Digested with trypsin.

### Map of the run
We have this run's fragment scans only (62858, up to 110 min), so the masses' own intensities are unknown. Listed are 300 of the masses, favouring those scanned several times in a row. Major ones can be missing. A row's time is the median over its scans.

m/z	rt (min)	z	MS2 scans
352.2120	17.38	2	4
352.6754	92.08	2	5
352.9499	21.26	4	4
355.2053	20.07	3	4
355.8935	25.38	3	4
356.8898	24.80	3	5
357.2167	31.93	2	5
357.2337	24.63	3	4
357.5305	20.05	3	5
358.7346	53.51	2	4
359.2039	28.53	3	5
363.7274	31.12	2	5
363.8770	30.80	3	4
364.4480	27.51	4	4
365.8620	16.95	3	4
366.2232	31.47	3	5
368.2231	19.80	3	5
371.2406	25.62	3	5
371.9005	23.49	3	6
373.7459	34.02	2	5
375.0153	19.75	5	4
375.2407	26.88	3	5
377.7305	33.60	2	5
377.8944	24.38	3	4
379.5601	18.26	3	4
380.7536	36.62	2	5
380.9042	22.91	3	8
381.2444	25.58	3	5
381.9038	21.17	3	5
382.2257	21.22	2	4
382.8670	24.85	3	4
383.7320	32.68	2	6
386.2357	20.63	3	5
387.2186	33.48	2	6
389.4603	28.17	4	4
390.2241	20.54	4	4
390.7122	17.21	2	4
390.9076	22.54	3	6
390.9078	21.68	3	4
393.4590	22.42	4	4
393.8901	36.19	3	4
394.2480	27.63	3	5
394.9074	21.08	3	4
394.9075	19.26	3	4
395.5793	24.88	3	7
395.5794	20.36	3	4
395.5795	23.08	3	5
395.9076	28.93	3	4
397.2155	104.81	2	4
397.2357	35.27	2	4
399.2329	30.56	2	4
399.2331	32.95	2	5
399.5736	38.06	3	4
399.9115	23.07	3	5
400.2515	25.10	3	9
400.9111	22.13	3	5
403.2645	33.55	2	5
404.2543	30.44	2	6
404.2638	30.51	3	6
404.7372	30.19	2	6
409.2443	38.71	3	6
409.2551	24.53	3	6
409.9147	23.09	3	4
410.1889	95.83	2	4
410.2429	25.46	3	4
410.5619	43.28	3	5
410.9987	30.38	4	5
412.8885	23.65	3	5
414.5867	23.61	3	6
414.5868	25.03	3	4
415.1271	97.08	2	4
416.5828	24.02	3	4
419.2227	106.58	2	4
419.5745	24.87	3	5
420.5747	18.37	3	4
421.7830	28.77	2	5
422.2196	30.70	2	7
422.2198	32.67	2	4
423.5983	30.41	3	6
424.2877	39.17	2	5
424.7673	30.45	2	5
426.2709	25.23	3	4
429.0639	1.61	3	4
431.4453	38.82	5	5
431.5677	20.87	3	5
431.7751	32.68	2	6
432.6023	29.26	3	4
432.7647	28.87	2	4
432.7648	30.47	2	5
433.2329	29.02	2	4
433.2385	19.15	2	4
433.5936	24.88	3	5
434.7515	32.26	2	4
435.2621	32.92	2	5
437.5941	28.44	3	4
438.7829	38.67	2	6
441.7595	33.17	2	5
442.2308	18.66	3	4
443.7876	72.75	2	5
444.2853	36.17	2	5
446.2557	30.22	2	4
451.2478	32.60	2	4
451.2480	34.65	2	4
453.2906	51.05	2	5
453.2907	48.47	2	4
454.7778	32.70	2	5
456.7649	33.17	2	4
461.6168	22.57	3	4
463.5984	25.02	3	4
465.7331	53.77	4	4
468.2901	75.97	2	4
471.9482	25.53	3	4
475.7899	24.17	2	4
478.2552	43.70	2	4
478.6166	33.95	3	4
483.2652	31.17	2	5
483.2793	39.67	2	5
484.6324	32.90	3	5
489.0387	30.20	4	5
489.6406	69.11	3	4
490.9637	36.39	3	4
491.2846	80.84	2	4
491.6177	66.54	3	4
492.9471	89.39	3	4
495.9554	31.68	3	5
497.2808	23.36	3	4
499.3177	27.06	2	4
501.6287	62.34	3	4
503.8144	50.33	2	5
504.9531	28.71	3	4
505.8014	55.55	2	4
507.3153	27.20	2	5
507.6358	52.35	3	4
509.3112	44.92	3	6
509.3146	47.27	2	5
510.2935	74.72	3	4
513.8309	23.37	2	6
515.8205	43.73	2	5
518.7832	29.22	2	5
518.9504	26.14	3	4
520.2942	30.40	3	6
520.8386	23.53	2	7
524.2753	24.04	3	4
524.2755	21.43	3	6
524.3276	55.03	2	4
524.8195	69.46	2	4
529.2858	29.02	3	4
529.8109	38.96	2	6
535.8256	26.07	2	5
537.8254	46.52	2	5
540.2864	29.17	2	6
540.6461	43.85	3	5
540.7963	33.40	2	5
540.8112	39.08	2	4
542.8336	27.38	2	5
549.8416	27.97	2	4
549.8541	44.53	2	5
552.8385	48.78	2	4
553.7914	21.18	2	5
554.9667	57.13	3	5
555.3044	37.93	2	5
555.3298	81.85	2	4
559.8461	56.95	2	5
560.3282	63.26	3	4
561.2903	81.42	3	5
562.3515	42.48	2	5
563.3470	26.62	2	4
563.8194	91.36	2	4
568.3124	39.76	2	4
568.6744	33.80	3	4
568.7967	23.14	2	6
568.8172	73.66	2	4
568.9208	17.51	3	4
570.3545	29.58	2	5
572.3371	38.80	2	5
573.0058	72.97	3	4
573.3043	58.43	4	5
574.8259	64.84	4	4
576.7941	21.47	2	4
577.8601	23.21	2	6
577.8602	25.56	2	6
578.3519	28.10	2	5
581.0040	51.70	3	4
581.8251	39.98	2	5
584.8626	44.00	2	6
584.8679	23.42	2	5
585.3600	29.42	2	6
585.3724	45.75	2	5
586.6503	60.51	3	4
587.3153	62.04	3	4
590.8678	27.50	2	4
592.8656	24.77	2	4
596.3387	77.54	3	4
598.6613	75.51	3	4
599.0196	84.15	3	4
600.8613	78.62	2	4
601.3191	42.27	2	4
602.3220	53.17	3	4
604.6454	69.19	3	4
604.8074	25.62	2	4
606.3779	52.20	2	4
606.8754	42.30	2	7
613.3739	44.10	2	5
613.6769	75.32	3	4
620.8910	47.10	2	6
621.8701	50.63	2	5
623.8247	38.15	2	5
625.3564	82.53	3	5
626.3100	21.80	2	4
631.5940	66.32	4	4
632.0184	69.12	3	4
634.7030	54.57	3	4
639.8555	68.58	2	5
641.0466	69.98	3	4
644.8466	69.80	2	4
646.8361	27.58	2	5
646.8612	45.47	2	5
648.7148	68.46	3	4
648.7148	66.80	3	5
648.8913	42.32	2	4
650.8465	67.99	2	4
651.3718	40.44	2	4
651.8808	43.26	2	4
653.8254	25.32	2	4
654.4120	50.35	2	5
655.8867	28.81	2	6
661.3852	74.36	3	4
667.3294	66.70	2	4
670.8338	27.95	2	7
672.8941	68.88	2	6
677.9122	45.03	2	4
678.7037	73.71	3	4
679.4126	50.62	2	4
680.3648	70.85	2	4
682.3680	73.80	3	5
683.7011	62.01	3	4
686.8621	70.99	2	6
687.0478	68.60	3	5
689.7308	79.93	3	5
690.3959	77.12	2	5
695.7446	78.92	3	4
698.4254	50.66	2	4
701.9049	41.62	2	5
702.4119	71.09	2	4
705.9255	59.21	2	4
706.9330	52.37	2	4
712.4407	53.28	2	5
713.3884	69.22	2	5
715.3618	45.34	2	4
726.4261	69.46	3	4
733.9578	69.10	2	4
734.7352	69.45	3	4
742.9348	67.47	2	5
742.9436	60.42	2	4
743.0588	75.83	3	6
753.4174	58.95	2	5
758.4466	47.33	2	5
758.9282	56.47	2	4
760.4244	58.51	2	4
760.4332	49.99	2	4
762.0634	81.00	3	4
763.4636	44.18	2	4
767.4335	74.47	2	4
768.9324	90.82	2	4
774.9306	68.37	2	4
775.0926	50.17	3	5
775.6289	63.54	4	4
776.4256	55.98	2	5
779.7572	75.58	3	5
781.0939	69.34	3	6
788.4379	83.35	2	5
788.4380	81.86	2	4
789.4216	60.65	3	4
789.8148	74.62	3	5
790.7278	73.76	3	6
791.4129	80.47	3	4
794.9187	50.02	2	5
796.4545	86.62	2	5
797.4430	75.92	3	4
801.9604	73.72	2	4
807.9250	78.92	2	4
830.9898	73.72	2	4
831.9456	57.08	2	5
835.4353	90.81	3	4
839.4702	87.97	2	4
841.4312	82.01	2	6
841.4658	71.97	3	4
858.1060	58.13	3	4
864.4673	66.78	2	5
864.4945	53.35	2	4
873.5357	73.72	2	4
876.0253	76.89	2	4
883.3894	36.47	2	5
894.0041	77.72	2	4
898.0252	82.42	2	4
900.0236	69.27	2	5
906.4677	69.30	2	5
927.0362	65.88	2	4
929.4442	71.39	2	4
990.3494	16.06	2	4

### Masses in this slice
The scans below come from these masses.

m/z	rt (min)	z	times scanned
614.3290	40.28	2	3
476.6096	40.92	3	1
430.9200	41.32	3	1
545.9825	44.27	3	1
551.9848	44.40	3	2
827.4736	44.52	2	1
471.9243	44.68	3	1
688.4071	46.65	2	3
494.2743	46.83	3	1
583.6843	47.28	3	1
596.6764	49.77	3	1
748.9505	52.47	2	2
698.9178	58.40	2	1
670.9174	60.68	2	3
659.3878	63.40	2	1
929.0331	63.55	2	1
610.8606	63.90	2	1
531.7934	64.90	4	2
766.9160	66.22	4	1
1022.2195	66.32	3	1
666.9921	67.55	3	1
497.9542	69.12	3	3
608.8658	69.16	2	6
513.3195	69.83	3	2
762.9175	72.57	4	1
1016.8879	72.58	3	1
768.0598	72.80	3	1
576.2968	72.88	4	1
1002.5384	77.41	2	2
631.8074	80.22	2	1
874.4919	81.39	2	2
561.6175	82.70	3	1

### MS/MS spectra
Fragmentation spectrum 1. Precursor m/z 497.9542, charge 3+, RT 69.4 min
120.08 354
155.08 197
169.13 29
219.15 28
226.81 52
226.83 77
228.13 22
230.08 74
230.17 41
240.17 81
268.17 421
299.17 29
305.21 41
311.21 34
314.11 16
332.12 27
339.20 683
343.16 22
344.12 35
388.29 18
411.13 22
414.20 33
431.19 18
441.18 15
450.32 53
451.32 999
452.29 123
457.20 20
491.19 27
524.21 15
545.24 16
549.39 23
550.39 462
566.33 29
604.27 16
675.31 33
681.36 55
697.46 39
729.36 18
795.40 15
Top candidate: none found

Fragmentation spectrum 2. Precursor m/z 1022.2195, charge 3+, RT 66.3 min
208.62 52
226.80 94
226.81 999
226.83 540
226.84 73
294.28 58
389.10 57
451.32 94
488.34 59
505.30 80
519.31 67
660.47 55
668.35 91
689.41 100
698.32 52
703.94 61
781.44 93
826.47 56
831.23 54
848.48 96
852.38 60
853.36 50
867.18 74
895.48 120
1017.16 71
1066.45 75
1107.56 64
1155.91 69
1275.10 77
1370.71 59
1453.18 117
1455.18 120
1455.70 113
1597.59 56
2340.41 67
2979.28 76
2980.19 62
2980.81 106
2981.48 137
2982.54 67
Top candidate: (+304.21)-AEYINPDYVPEPEK(+304.21)M(+15.99)NVK(+304.21)
Est. probability: 90%
Assignments: 451.32 y(1); 848.48 y(9)²⁺; 505.30 b(2); 668.35 b(3); 781.44 b(4); 895.48 b(5); 1107.56 b(7)

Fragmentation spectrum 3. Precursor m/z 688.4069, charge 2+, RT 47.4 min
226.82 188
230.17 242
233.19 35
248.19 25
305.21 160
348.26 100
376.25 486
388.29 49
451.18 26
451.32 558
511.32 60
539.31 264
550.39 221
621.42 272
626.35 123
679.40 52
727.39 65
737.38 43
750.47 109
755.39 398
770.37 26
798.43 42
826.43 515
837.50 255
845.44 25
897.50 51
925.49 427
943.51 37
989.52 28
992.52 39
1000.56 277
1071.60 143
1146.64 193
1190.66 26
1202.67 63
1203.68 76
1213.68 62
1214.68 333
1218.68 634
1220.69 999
Top candidate: (+304.21)-AYSEAVK(+304.21)
Est. probability: 99%
Assignments: 451.32 y(1); 550.39 y(2); 621.42 y(3); 750.47 y(4); 837.50 y(5); 1000.56 y(6); 376.25 b(1); 539.31 b(2); 626.35 b(3); 755.39 b(4); 826.43 b(5); 925.49 b(6); 737.38 b(4)-H2O; 348.26 a(1); 511.32 a(2); 727.39 a(4); 798.43 a(5); 897.50 a(6); 679.40 precursor-H2O²⁺; 451.18 internal YSEA; 305.21 intact tag

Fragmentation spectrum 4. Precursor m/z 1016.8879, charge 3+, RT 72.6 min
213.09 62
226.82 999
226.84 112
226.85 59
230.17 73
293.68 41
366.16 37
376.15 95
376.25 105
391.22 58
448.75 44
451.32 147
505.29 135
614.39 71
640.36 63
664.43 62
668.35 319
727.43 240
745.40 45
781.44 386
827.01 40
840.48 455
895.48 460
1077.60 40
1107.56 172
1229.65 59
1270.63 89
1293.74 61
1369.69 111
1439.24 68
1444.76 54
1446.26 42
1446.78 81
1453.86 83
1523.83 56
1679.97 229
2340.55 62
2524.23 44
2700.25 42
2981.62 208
Relative to scan 2, the neutral mass is about 15.99 Da lighter. Recurring here: that scan's b(2), b(3), b(4), b(5), b(7) and y(1). Moved by the same mass, divided by the ion's charge: scan 2's y(9)²⁺ to 840.48.
Top candidate: (+304.21)-AEYINPDYVPEPEK(+304.21)MNVK(+304.21)
Est. probability: 99%
Assignments: 451.32 y(1); 664.43 y(3); 614.39 y(5)²⁺; 1453.86 y(7); 727.43 y(7)²⁺; 1679.97 y(9); 840.48 y(9)²⁺; 1077.60 y(13)²⁺; 376.25 b(1); 505.29 b(2); 668.35 b(3); 781.44 b(4); 895.48 b(5); 1107.56 b(7); 1270.63 b(8); 1369.69 b(9); 640.36 a(3); 213.09 internal PD; 376.15 internal PDY

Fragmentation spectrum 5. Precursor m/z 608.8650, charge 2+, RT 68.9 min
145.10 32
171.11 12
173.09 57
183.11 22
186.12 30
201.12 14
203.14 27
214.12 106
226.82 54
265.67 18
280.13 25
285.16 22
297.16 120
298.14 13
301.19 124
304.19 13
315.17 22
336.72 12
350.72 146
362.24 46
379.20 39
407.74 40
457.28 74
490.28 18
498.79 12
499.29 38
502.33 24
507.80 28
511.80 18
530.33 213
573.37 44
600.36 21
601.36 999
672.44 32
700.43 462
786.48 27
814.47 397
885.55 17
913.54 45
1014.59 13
Top candidate: (+304.21)-GPAAVNVTAI
Est. probability: 99%
Assignments: 203.14 y(2); 304.19 y(3); 362.24 b(1); 530.33 b(3); 601.36 b(4); 700.43 b(5); 814.47 b(6); 913.54 b(7); 1014.59 b(8); 499.29 y(5)-H2O; 502.33 a(3); 573.37 a(4); 672.44 a(5); 786.48 a(6); 885.55 a(7); 145.10 internal TA-CO; 171.11 internal AV; 173.09 internal TA; 183.11 internal VT-H2O; 186.12 internal VN-CO; 201.12 internal VT; 214.12 internal VN; 285.16 internal AVN; 297.16 internal NVT-H2O; 315.17 internal NVT

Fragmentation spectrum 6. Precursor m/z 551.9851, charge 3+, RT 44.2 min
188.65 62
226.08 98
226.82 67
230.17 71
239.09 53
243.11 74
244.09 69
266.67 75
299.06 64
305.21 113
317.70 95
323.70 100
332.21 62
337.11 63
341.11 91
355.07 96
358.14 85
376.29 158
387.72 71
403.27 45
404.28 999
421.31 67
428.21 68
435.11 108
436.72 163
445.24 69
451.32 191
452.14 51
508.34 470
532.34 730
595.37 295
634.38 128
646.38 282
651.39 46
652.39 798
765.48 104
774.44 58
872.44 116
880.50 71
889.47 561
Top candidate: (+304.21)-VQNQDLGSGK(+304.21)
Est. probability: 99%
Assignments: 451.32 y(1); 508.34 y(2); 595.37 y(3); 652.39 y(4); 765.48 y(5); 880.50 y(6); 404.28 b(1); 532.34 b(2); 646.38 b(3); 774.44 b(4); 889.47 b(5); 634.38 y(4)-H2O; 317.70 y(4)-H2O²⁺; 872.44 b(5)-NH3; 376.29 a(1); 243.11 internal QN; 244.09 internal QD; 358.14 internal NQD; 305.21 intact tag

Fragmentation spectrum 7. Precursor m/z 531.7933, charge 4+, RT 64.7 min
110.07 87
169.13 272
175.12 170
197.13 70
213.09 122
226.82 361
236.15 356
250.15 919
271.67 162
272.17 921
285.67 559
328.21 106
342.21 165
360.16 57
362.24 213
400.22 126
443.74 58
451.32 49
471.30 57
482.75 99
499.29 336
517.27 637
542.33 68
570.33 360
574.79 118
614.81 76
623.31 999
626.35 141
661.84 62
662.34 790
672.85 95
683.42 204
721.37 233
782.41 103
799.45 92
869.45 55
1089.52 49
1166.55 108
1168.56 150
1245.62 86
Top candidate: (+304.21)-GHALPVPDFSPEEIRR
Est. probability: 99%
Assignments: 175.12 y(1); 799.45 y(6); 400.22 y(6)²⁺; 443.74 y(7)²⁺; 517.27 y(8)²⁺; 574.79 y(9)²⁺; 1245.62 y(10); 623.31 y(10)²⁺; 672.85 y(11)²⁺; 721.37 y(12)²⁺; 362.24 b(1); 499.29 b(2); 250.15 b(2)²⁺; 570.33 b(3); 285.67 b(3)²⁺; 683.42 b(4); 342.21 b(4)²⁺; 782.41 y(6)-NH3; 869.45 y(7)-NH3; 471.30 a(2); 542.33 a(3); 169.13 internal PV-CO; 197.13 internal PV; 213.09 internal PD; 360.16 internal PDF; 110.07 immonium H

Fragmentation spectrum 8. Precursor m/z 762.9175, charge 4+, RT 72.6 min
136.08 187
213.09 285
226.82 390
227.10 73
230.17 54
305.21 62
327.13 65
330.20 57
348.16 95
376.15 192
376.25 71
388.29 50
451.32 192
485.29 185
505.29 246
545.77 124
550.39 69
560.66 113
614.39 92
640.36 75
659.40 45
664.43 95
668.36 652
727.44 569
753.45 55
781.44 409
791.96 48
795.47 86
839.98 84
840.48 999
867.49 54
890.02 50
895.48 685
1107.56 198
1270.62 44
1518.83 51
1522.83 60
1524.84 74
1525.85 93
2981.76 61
Same neutral mass as scan 4, at another charge and at about the same time. Shared peaks include that scan's b(5), b(7), b(8), y(1), y(3), y(5)²⁺, y(7)²⁺ and y(9)²⁺.
Top candidate: (+304.21)-AEYINPDYVPEPEK(+304.21)MNVK(+304.21)
Est. probability: 99%
Assignments: 451.32 y(1); 550.39 y(2); 664.43 y(3); 795.47 y(4); 614.39 y(5)²⁺; 727.44 y(7)²⁺; 485.29 y(7)³⁺; 791.96 y(8)²⁺; 840.48 y(9)²⁺; 560.66 y(9)³⁺; 890.02 y(10)²⁺; 376.25 b(1); 505.29 b(2); 668.36 b(3); 781.44 b(4); 895.48 b(5); 1107.56 b(7); 1270.62 b(8); 640.36 a(3); 753.45 a(4); 867.49 a(5); 213.09 internal PD; 227.10 internal PE; 327.13 internal NPD; 376.15 internal PDY; 659.40 internal PEK(+304.21); 136.08 immonium Y; 305.21 intact tag

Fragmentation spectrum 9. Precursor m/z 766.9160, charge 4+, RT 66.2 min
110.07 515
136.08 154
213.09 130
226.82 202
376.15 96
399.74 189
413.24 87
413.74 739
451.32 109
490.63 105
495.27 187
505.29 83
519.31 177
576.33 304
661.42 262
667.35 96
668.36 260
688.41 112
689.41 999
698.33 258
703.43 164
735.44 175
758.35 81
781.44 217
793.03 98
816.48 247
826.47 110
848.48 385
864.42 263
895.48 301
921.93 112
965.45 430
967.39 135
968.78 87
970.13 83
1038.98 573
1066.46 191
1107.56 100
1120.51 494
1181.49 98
The same neutral mass as scan 2, in a different charge state and at about the same time. The peaks in common include that scan's b(2), b(3), b(4), b(5), b(7), y(1) and y(9)²⁺.
Top candidate: (+304.21)-AEYINPDYVPEPEK(+304.21)M(+15.99)NVK(+304.21)
Est. probability: 90%
Assignments: 451.32 y(1); 735.44 y(7)²⁺; 490.63 y(7)³⁺; 848.48 y(9)²⁺; 505.29 b(2); 668.36 b(3); 781.44 b(4); 895.48 b(5); 1107.56 b(7); 703.43 y(7)-CH4SO²⁺; 816.48 y(9)-CH4SO²⁺; 376.15 internal PDY; 136.08 immonium Y

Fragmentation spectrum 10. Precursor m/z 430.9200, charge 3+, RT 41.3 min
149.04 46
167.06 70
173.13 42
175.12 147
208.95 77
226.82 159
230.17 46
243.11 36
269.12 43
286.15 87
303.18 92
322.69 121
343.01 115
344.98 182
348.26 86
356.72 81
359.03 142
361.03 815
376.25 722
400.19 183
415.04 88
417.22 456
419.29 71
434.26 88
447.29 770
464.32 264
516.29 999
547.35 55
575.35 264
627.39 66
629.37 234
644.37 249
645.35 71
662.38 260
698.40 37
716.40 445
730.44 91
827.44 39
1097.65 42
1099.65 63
Top candidate: (+304.21)-AAQSLVNQR
Est. probability: 99%
Assignments: 175.12 y(1); 303.18 y(2); 417.22 y(3); 516.29 y(4); 629.37 y(5); 716.40 y(6); 376.25 b(1); 447.29 b(2); 575.35 b(3); 662.38 b(4); 286.15 y(2)-NH3; 400.19 y(3)-NH3; 698.40 y(6)-H2O; 827.44 y(7)-NH3; 644.37 b(4)-H2O; 645.35 b(4)-NH3; 348.26 a(1); 419.29 a(2); 547.35 a(3); 243.11 internal NQ

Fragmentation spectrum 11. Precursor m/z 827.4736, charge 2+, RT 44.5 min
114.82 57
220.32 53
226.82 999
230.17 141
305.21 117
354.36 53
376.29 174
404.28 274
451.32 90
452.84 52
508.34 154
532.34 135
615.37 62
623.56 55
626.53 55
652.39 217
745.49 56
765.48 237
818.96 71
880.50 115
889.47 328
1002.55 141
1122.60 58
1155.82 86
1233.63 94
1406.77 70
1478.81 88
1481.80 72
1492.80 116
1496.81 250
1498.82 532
The same neutral mass as scan 6, at another charge and at about the same time. Shared peaks include that scan's b(1), b(2), b(5), y(1), y(2), y(4), y(5) and y(6).
Top candidate: (+304.21)-VQNQDLGSGK(+304.21)
Est. probability: 99%
Assignments: 451.32 y(1); 508.34 y(2); 652.39 y(4); 765.48 y(5); 880.50 y(6); 1122.60 y(8); 404.28 b(1); 532.34 b(2); 889.47 b(5); 1002.55 b(6); 1233.63 y(9)-NH3; 376.29 a(1); 818.96 precursor-NH3²⁺; 305.21 intact tag

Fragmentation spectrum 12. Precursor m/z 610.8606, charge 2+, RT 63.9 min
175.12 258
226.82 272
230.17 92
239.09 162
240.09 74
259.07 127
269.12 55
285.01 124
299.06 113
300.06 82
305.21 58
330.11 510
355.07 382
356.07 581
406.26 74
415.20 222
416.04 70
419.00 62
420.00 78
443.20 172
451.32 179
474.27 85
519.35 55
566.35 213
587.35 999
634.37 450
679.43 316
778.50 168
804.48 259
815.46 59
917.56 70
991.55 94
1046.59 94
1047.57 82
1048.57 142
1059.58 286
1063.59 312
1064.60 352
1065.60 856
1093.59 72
Top candidate: (+304.21)-TIDLGLER
Est. probability: 99%
Assignments: 175.12 y(1); 474.27 y(4); 587.35 y(5); 815.46 y(7); 406.26 b(1); 519.35 b(2); 634.37 b(3); 804.48 b(5); 917.56 b(6); 305.21 intact tag

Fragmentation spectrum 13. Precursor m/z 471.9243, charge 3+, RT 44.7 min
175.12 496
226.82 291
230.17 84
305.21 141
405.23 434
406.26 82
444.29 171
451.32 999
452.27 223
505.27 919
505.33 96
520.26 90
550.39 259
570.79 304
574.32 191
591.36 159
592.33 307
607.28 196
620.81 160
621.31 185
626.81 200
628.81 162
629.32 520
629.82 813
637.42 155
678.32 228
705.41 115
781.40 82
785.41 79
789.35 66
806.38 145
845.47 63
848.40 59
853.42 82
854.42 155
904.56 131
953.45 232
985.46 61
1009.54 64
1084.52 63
Top candidate: (+304.21)-RFQASDMVR
Est. probability: 99%
Assignments: 175.12 y(1); 405.23 y(3); 520.26 y(4); 607.28 y(5); 678.32 y(6); 806.38 y(7); 953.45 y(8); 1009.54 b(6); 505.27 b(6)²⁺; 570.79 b(7)²⁺; 789.35 y(7)-NH3; 591.36 b(2)-NH3; 305.21 intact tag

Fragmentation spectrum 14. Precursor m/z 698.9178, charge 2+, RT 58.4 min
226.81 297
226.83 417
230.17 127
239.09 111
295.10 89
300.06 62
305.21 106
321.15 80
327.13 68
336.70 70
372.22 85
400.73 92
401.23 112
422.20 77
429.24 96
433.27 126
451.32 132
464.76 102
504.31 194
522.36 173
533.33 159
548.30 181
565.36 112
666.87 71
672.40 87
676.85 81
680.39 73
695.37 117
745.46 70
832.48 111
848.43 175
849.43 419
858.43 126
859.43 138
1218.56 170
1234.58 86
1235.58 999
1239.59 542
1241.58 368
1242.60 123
Top candidate: (+304.21)-IDIADNK(+304.21)
Est. probability: 90%
Assignments: 451.32 y(1); 565.36 y(2); 680.39 y(3); 533.33 b(2); 832.48 b(5); 305.21 intact tag

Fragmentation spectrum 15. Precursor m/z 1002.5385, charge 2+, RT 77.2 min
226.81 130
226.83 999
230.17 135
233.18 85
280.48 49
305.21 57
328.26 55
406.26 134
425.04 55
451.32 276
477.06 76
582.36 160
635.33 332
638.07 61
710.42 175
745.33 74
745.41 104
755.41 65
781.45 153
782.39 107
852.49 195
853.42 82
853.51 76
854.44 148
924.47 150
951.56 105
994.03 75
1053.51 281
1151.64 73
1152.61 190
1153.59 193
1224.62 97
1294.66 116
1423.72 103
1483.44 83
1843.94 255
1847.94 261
Top candidate: (+304.21)-TNDFAAEVAAQMK(+304.21)
Est. probability: 99%
Assignments: 451.32 y(1); 582.36 y(2); 710.42 y(3); 781.45 y(4); 852.49 y(5); 951.56 y(6); 1151.64 y(8); 406.26 b(1); 635.33 b(3); 782.39 b(4); 924.47 b(6); 1053.51 b(7); 1294.66 b(10); 305.21 intact tag

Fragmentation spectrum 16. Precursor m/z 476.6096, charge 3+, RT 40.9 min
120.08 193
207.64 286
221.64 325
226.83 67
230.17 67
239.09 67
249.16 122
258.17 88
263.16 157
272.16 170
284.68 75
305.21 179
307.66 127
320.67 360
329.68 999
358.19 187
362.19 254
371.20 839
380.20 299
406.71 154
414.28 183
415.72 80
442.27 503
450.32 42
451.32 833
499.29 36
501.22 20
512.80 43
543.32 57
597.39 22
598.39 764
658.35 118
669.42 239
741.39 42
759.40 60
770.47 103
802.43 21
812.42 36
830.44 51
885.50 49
Top candidate: (+304.21)-HTDTAFK(+304.21)
Est. probability: 99%
Assignments: 451.32 y(1); 598.39 y(2); 669.42 y(3); 770.47 y(4); 885.50 y(5); 442.27 b(1); 221.64 b(1)²⁺; 543.32 b(2); 272.16 b(2)²⁺; 658.35 b(3); 329.68 b(3)²⁺; 759.40 b(4); 380.20 b(4)²⁺; 830.44 b(5); 415.72 b(5)²⁺; 263.16 b(2)-H2O²⁺; 320.67 b(3)-H2O²⁺; 741.39 b(4)-H2O; 371.20 b(4)-H2O²⁺; 812.42 b(5)-H2O; 406.71 b(5)-H2O²⁺; 414.28 a(1); 802.43 a(5); 120.08 immonium F; 305.21 intact tag

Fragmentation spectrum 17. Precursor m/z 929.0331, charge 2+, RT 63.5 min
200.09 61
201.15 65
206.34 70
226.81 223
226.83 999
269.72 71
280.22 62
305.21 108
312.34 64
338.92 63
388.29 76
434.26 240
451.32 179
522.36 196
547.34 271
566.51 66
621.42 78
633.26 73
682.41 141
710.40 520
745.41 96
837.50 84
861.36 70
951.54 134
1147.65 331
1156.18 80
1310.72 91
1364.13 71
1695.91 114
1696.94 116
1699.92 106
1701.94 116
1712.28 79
Top candidate: (+304.21)-ELYPVNSEVAK(+304.21)
Est. probability: 99%
Assignments: 451.32 y(1); 522.36 y(2); 621.42 y(3); 837.50 y(5); 951.54 y(6); 1147.65 y(8); 1310.72 y(9); 434.26 b(1); 547.34 b(2); 710.40 b(3); 682.41 a(3); 305.21 intact tag

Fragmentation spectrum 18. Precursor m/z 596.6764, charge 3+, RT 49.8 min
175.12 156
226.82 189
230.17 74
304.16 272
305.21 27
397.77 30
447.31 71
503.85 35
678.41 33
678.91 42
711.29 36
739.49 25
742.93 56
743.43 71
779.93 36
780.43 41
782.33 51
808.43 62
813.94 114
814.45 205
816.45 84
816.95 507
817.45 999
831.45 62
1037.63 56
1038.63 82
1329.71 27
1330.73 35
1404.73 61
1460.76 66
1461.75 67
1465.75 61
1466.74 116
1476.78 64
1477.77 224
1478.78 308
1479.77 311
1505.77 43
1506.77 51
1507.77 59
Top candidate: (+304.21)-GK(+304.21)VIADYEER
Est. probability: 99%
Assignments: 175.12 y(1); 304.16 y(2); 711.29 y(5); 782.33 y(6); 397.77 b(2)²⁺; 447.31 b(3)²⁺; 503.85 b(4)²⁺; 678.41 b(7)²⁺; 742.93 b(8)²⁺; 305.21 intact tag; 678.91 b(7)²⁺+i; 743.43 b(8)²⁺+i

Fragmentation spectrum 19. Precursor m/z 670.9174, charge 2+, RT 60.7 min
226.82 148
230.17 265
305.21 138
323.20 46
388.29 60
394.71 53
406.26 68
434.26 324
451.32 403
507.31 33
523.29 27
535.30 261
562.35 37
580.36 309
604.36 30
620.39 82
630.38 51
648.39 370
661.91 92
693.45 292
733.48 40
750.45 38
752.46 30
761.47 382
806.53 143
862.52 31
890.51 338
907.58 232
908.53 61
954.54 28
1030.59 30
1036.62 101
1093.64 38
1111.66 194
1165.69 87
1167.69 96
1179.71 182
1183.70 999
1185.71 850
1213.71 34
Top candidate: not identified

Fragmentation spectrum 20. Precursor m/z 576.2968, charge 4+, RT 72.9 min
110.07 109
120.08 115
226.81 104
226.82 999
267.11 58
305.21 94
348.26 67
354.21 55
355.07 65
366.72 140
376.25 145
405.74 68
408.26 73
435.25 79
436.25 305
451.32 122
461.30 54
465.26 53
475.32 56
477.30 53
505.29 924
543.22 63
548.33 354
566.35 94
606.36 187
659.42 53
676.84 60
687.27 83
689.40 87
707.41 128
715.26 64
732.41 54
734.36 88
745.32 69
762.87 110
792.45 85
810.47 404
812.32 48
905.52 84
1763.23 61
Top candidate: (+304.21)-MLGTAGDFEEHPFDK(+304.21)
Est. probability: 99%
Assignments: 451.32 y(1); 566.35 y(2); 810.47 y(4); 405.74 y(4)²⁺; 676.84 y(8)²⁺; 734.36 y(9)²⁺; 762.87 y(10)²⁺; 436.25 b(1); 606.36 b(3); 707.41 b(4); 548.33 y(2)-H2O; 465.26 y(5)-H2O²⁺; 689.40 b(4)-H2O; 408.26 a(1); 267.11 internal EH; 543.22 internal FEEH; 110.07 immonium H; 120.08 immonium F; 305.21 intact tag

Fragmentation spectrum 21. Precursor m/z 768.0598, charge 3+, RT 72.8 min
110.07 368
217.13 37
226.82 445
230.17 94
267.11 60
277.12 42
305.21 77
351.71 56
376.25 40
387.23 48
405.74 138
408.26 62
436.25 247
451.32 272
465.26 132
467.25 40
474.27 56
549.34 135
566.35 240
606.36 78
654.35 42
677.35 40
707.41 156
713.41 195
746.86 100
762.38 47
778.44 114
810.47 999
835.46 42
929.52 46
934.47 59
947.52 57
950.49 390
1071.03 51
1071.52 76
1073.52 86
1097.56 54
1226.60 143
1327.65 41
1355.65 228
Same neutral mass as scan 20, at another charge and at about the same time. Shared peaks include scan 20's b(1), b(3), b(4), y(1), y(2), y(4) and y(4)²⁺.
Top candidate: (+304.21)-MLGTAGDFEEHPFDK(+304.21)
Est. probability: 99%
Assignments: 451.32 y(1); 566.35 y(2); 713.41 y(3); 810.47 y(4); 405.74 y(4)²⁺; 947.52 y(5); 474.27 y(5)²⁺; 436.25 b(1); 549.34 b(2); 606.36 b(3); 707.41 b(4); 778.44 b(5); 835.46 b(6); 950.49 b(7); 1097.56 b(8); 1226.60 b(9); 1355.65 b(10); 746.86 b(11)²⁺; 929.52 y(5)-H2O; 465.26 y(5)-H2O²⁺; 408.26 a(1); 1327.65 a(10); 762.38 precursor-NH3³⁺; 267.11 internal EH; 277.12 internal FE; 110.07 immonium H; 305.21 intact tag

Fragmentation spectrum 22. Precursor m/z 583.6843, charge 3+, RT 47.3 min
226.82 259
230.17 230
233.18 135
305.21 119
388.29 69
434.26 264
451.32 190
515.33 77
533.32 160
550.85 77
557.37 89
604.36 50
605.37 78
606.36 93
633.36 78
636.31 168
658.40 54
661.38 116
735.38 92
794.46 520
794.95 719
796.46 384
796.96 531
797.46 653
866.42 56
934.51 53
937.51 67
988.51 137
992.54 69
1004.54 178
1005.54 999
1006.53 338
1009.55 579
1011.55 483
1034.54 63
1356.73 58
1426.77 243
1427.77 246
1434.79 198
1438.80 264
Top candidate: (+304.21)-ESDVMK(+304.21)K(+304.21)
Est. probability: 90%
Assignments: 451.32 y(1); 557.37 y(4)²⁺; 658.40 y(6)²⁺; 434.26 b(1); 636.31 b(3); 735.38 b(4); 866.42 b(5); 606.36 y(5)-NH3²⁺; 305.21 intact tag

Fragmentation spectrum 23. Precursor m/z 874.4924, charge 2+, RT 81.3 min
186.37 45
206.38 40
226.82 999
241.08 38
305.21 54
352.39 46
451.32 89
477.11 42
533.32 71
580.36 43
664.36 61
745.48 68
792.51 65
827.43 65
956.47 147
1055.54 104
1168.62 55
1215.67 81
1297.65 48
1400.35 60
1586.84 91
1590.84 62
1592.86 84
Top candidate: (+304.21)-LDMYEVIEK(+304.21)
Est. probability: 99%
Assignments: 451.32 y(1); 580.36 y(2); 792.51 y(4); 1215.67 y(7); 533.32 b(2); 664.36 b(3); 827.43 b(4); 956.47 b(5); 1055.54 b(6); 1168.62 b(7); 1297.65 b(8); 305.21 intact tag

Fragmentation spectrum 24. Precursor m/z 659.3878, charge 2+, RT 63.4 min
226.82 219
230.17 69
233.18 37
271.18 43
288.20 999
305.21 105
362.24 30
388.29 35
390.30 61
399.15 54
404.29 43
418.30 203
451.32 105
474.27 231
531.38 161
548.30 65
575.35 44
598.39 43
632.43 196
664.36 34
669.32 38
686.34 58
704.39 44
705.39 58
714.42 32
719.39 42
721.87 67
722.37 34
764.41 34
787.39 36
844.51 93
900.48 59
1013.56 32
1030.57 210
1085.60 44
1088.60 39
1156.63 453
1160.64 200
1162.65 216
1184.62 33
Top candidate: (+304.21)-LITPDADIR
Est. probability: 99%
Assignments: 288.20 y(2); 474.27 y(4); 686.34 y(6); 787.39 y(7); 900.48 y(8); 418.30 b(1); 531.38 b(2); 632.43 b(3); 844.51 b(5); 1030.57 b(7); 271.18 y(2)-NH3; 669.32 y(6)-NH3; 390.30 a(1); 399.15 internal PDAD; 305.21 intact tag

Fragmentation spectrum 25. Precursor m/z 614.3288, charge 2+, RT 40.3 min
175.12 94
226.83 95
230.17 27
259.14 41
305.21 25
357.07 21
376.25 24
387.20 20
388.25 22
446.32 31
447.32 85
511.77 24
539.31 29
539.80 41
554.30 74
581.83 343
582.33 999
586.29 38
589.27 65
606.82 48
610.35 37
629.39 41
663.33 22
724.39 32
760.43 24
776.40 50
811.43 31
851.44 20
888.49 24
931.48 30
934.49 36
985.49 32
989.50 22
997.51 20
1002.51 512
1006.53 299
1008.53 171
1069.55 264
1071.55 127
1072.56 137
Top candidate: (+304.21)-M(+15.99)IQMQTR
Est. probability: 90%
Assignments: 175.12 y(1); 663.33 y(5); 776.40 y(6); 259.14 y(2)-NH3; 387.20 y(3)-NH3; 629.39 b(3)-CH4SO; 760.43 b(4)-CH4SO; 888.49 b(5)-CH4SO; 934.49 b(5)-H2O; 582.33 precursor-CH4SO²⁺; 305.21 intact tag

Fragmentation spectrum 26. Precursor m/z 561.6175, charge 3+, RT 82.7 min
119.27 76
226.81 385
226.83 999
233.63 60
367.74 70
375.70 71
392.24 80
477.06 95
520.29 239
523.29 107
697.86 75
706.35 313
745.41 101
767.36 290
Top candidate: no confident match

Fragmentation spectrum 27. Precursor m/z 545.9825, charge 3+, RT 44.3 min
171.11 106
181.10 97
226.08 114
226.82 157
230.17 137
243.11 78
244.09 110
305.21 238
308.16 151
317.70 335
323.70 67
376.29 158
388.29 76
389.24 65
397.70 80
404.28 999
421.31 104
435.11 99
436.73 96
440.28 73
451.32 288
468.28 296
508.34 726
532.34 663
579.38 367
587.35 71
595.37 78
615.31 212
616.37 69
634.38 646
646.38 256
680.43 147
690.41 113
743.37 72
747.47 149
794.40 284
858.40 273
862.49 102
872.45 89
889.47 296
Against scan 11, this peptide measures about 18.01 Da lighter. The peaks in common include scan 11's b(1), b(2), b(5), y(1) and y(2). Shifted by that mass: scan 11's y(4) to 634.38, y(5) to 747.47, y(6) to 862.49.
Top candidate: (+304.21)-VQNQDLGS(-18.01)GK(+304.21)
Est. probability: 65%
Assignments: 451.32 y(1); 508.34 y(2); 634.38 y(4); 317.70 y(4)²⁺; 747.47 y(5); 862.49 y(6); 404.28 b(1); 532.34 b(2); 646.38 b(3); 889.47 b(5); 616.37 y(4)-H2O; 872.45 b(5)-NH3; 376.29 a(1); 171.11 internal LG; 243.11 internal QN; 244.09 internal QD; 305.21 intact tag

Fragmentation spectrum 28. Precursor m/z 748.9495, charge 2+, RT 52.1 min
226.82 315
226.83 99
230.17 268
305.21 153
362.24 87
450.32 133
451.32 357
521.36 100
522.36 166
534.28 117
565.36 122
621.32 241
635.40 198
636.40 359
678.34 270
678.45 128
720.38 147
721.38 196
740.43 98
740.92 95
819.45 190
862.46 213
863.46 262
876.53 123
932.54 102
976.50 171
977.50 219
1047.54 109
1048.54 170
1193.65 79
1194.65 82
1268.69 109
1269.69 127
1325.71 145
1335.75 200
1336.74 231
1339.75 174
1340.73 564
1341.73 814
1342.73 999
Top candidate: (+304.21)-NDSVVINK(+304.21)
Est. probability: 75%
Also possible: (+304.21)-NDSVVLNK(+304.21) - 25%
Assignments for the first candidate: 451.32 y(1); 565.36 y(2); 678.45 y(3); 534.28 b(2); 621.32 b(3); 720.38 b(4); 819.45 b(5); 932.54 b(6); 740.43 precursor-NH3²⁺; 305.21 intact tag
Apparently also in the isolation window: (+304.21)-GMEGAINAK(+304.21), 2+, precursor 749.93. Ions: 522.36 y(2); 636.40 y(3); 863.46 b(6); 977.50 b(7); 1048.54 b(8)

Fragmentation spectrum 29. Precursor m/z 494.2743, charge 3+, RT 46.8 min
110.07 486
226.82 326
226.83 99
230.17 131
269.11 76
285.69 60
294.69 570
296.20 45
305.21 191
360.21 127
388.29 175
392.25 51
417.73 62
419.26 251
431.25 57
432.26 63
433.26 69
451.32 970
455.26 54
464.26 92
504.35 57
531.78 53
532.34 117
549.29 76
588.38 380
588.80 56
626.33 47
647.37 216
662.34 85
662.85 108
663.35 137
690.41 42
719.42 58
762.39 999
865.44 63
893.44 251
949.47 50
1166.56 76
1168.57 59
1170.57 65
Top candidate: (+304.21)-NLDDMHK(+304.21)
Est. probability: 99%
Assignments: 451.32 y(1); 588.38 y(2); 294.69 y(2)²⁺; 719.42 y(3); 360.21 y(3)²⁺; 417.73 y(4)²⁺; 949.47 y(5); 531.78 y(6)²⁺; 419.26 b(1); 532.34 b(2); 647.37 b(3); 762.39 b(4); 893.44 b(5); 504.35 a(2); 865.44 a(5); 269.11 internal MH; 110.07 immonium H; 305.21 intact tag

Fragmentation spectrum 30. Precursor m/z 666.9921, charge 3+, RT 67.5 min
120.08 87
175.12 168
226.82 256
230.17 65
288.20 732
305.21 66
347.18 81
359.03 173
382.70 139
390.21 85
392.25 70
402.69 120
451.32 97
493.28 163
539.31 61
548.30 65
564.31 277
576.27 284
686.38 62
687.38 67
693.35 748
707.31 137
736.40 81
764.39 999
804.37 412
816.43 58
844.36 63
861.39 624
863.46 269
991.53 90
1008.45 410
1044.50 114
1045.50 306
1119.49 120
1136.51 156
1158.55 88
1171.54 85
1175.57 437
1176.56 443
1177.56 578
Top candidate: (+304.21)-GMAEAVQFGPMGEQSR
Est. probability: 99%
Assignments: 175.12 y(1); 390.21 y(3); 576.27 y(5); 707.31 y(6); 804.37 y(7); 402.69 y(7)²⁺; 861.39 y(8); 1008.45 y(9); 1136.51 y(10); 493.28 b(2); 564.31 b(3); 693.35 b(4); 764.39 b(5); 863.46 b(6); 991.53 b(7); 844.36 y(8)-NH3; 1119.49 y(10)-NH3; 736.40 a(5); 120.08 immonium F; 305.21 intact tag

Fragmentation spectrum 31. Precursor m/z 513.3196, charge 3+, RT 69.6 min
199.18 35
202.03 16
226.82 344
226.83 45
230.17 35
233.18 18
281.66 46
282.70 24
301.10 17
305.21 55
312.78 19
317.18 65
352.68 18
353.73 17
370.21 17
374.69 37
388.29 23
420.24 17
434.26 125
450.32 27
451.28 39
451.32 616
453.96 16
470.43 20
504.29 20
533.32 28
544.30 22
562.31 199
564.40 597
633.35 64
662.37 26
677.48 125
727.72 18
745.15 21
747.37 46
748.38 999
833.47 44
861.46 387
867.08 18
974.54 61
Top candidate: (+304.21)-EQADLLLK(+304.21)
Est. probability: 99%
Assignments: 451.32 y(1); 564.40 y(2); 282.70 y(2)²⁺; 677.48 y(3); 434.26 b(1); 562.31 b(2); 633.35 b(3); 748.38 b(4); 861.46 b(5); 974.54 b(6); 544.30 b(2)-H2O; 833.47 a(5); 305.21 intact tag

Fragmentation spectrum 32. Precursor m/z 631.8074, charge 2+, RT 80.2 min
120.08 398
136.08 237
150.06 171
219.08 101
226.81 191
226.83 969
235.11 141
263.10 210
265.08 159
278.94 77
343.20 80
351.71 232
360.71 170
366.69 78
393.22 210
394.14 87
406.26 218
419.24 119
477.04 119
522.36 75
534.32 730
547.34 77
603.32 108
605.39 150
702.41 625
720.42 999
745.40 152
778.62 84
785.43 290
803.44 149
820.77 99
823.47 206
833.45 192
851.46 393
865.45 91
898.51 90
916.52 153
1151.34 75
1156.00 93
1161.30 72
Top candidate: (+304.21)-TQVSMFDM
Est. probability: 99%
Assignments: 150.06 y(1); 265.08 y(2); 406.26 b(1); 534.32 b(2); 720.42 b(4); 851.46 b(5); 394.14 y(3)-H2O; 702.41 b(4)-H2O; 833.45 b(5)-H2O; 605.39 a(3); 823.47 a(5); 219.08 internal SM; 235.11 internal FD-CO; 263.10 internal FD; 120.08 immonium F

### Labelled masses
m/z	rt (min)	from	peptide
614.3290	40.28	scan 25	(+304.21)-M(+15.99)IQMQTR
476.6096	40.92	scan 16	(+304.21)-HTDTAFK(+304.21)
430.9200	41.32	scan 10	(+304.21)-AAQSLVNQR
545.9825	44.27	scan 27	(+304.21)-VQNQDLGS(-18.01)GK(+304.21) (uncertain)
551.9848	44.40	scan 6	(+304.21)-VQNQDLGSGK(+304.21)
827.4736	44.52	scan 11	(+304.21)-VQNQDLGSGK(+304.21)
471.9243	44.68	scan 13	(+304.21)-RFQASDMVR
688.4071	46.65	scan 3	(+304.21)-AYSEAVK(+304.21)
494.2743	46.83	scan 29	(+304.21)-NLDDMHK(+304.21)
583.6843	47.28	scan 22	(+304.21)-ESDVMK(+304.21)K(+304.21)
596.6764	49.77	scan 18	(+304.21)-GK(+304.21)VIADYEER
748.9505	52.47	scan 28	(+304.21)-NDSVVINK(+304.21) (I or L uncertain)
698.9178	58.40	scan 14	(+304.21)-IDIADNK(+304.21)
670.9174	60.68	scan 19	unassigned
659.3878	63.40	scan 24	(+304.21)-LITPDADIR
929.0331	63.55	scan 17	(+304.21)-ELYPVNSEVAK(+304.21)
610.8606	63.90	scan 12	(+304.21)-TIDLGLER
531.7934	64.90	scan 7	(+304.21)-GHALPVPDFSPEEIRR
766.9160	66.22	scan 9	(+304.21)-AEYINPDYVPEPEK(+304.21)M(+15.99)NVK(+304.21)
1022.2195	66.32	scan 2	(+304.21)-AEYINPDYVPEPEK(+304.21)M(+15.99)NVK(+304.21)
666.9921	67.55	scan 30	(+304.21)-GMAEAVQFGPMGEQSR
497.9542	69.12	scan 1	unassigned
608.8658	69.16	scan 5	(+304.21)-GPAAVNVTAI
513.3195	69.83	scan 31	(+304.21)-EQADLLLK(+304.21)
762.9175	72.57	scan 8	(+304.21)-AEYINPDYVPEPEK(+304.21)MNVK(+304.21)
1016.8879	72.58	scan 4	(+304.21)-AEYINPDYVPEPEK(+304.21)MNVK(+304.21)
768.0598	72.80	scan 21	(+304.21)-MLGTAGDFEEHPFDK(+304.21)
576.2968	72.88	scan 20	(+304.21)-MLGTAGDFEEHPFDK(+304.21)
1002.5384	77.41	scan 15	(+304.21)-TNDFAAEVAAQMK(+304.21)
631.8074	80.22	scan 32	(+304.21)-TQVSMFDM
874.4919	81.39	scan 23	(+304.21)-LDMYEVIEK(+304.21)
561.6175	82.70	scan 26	unassigned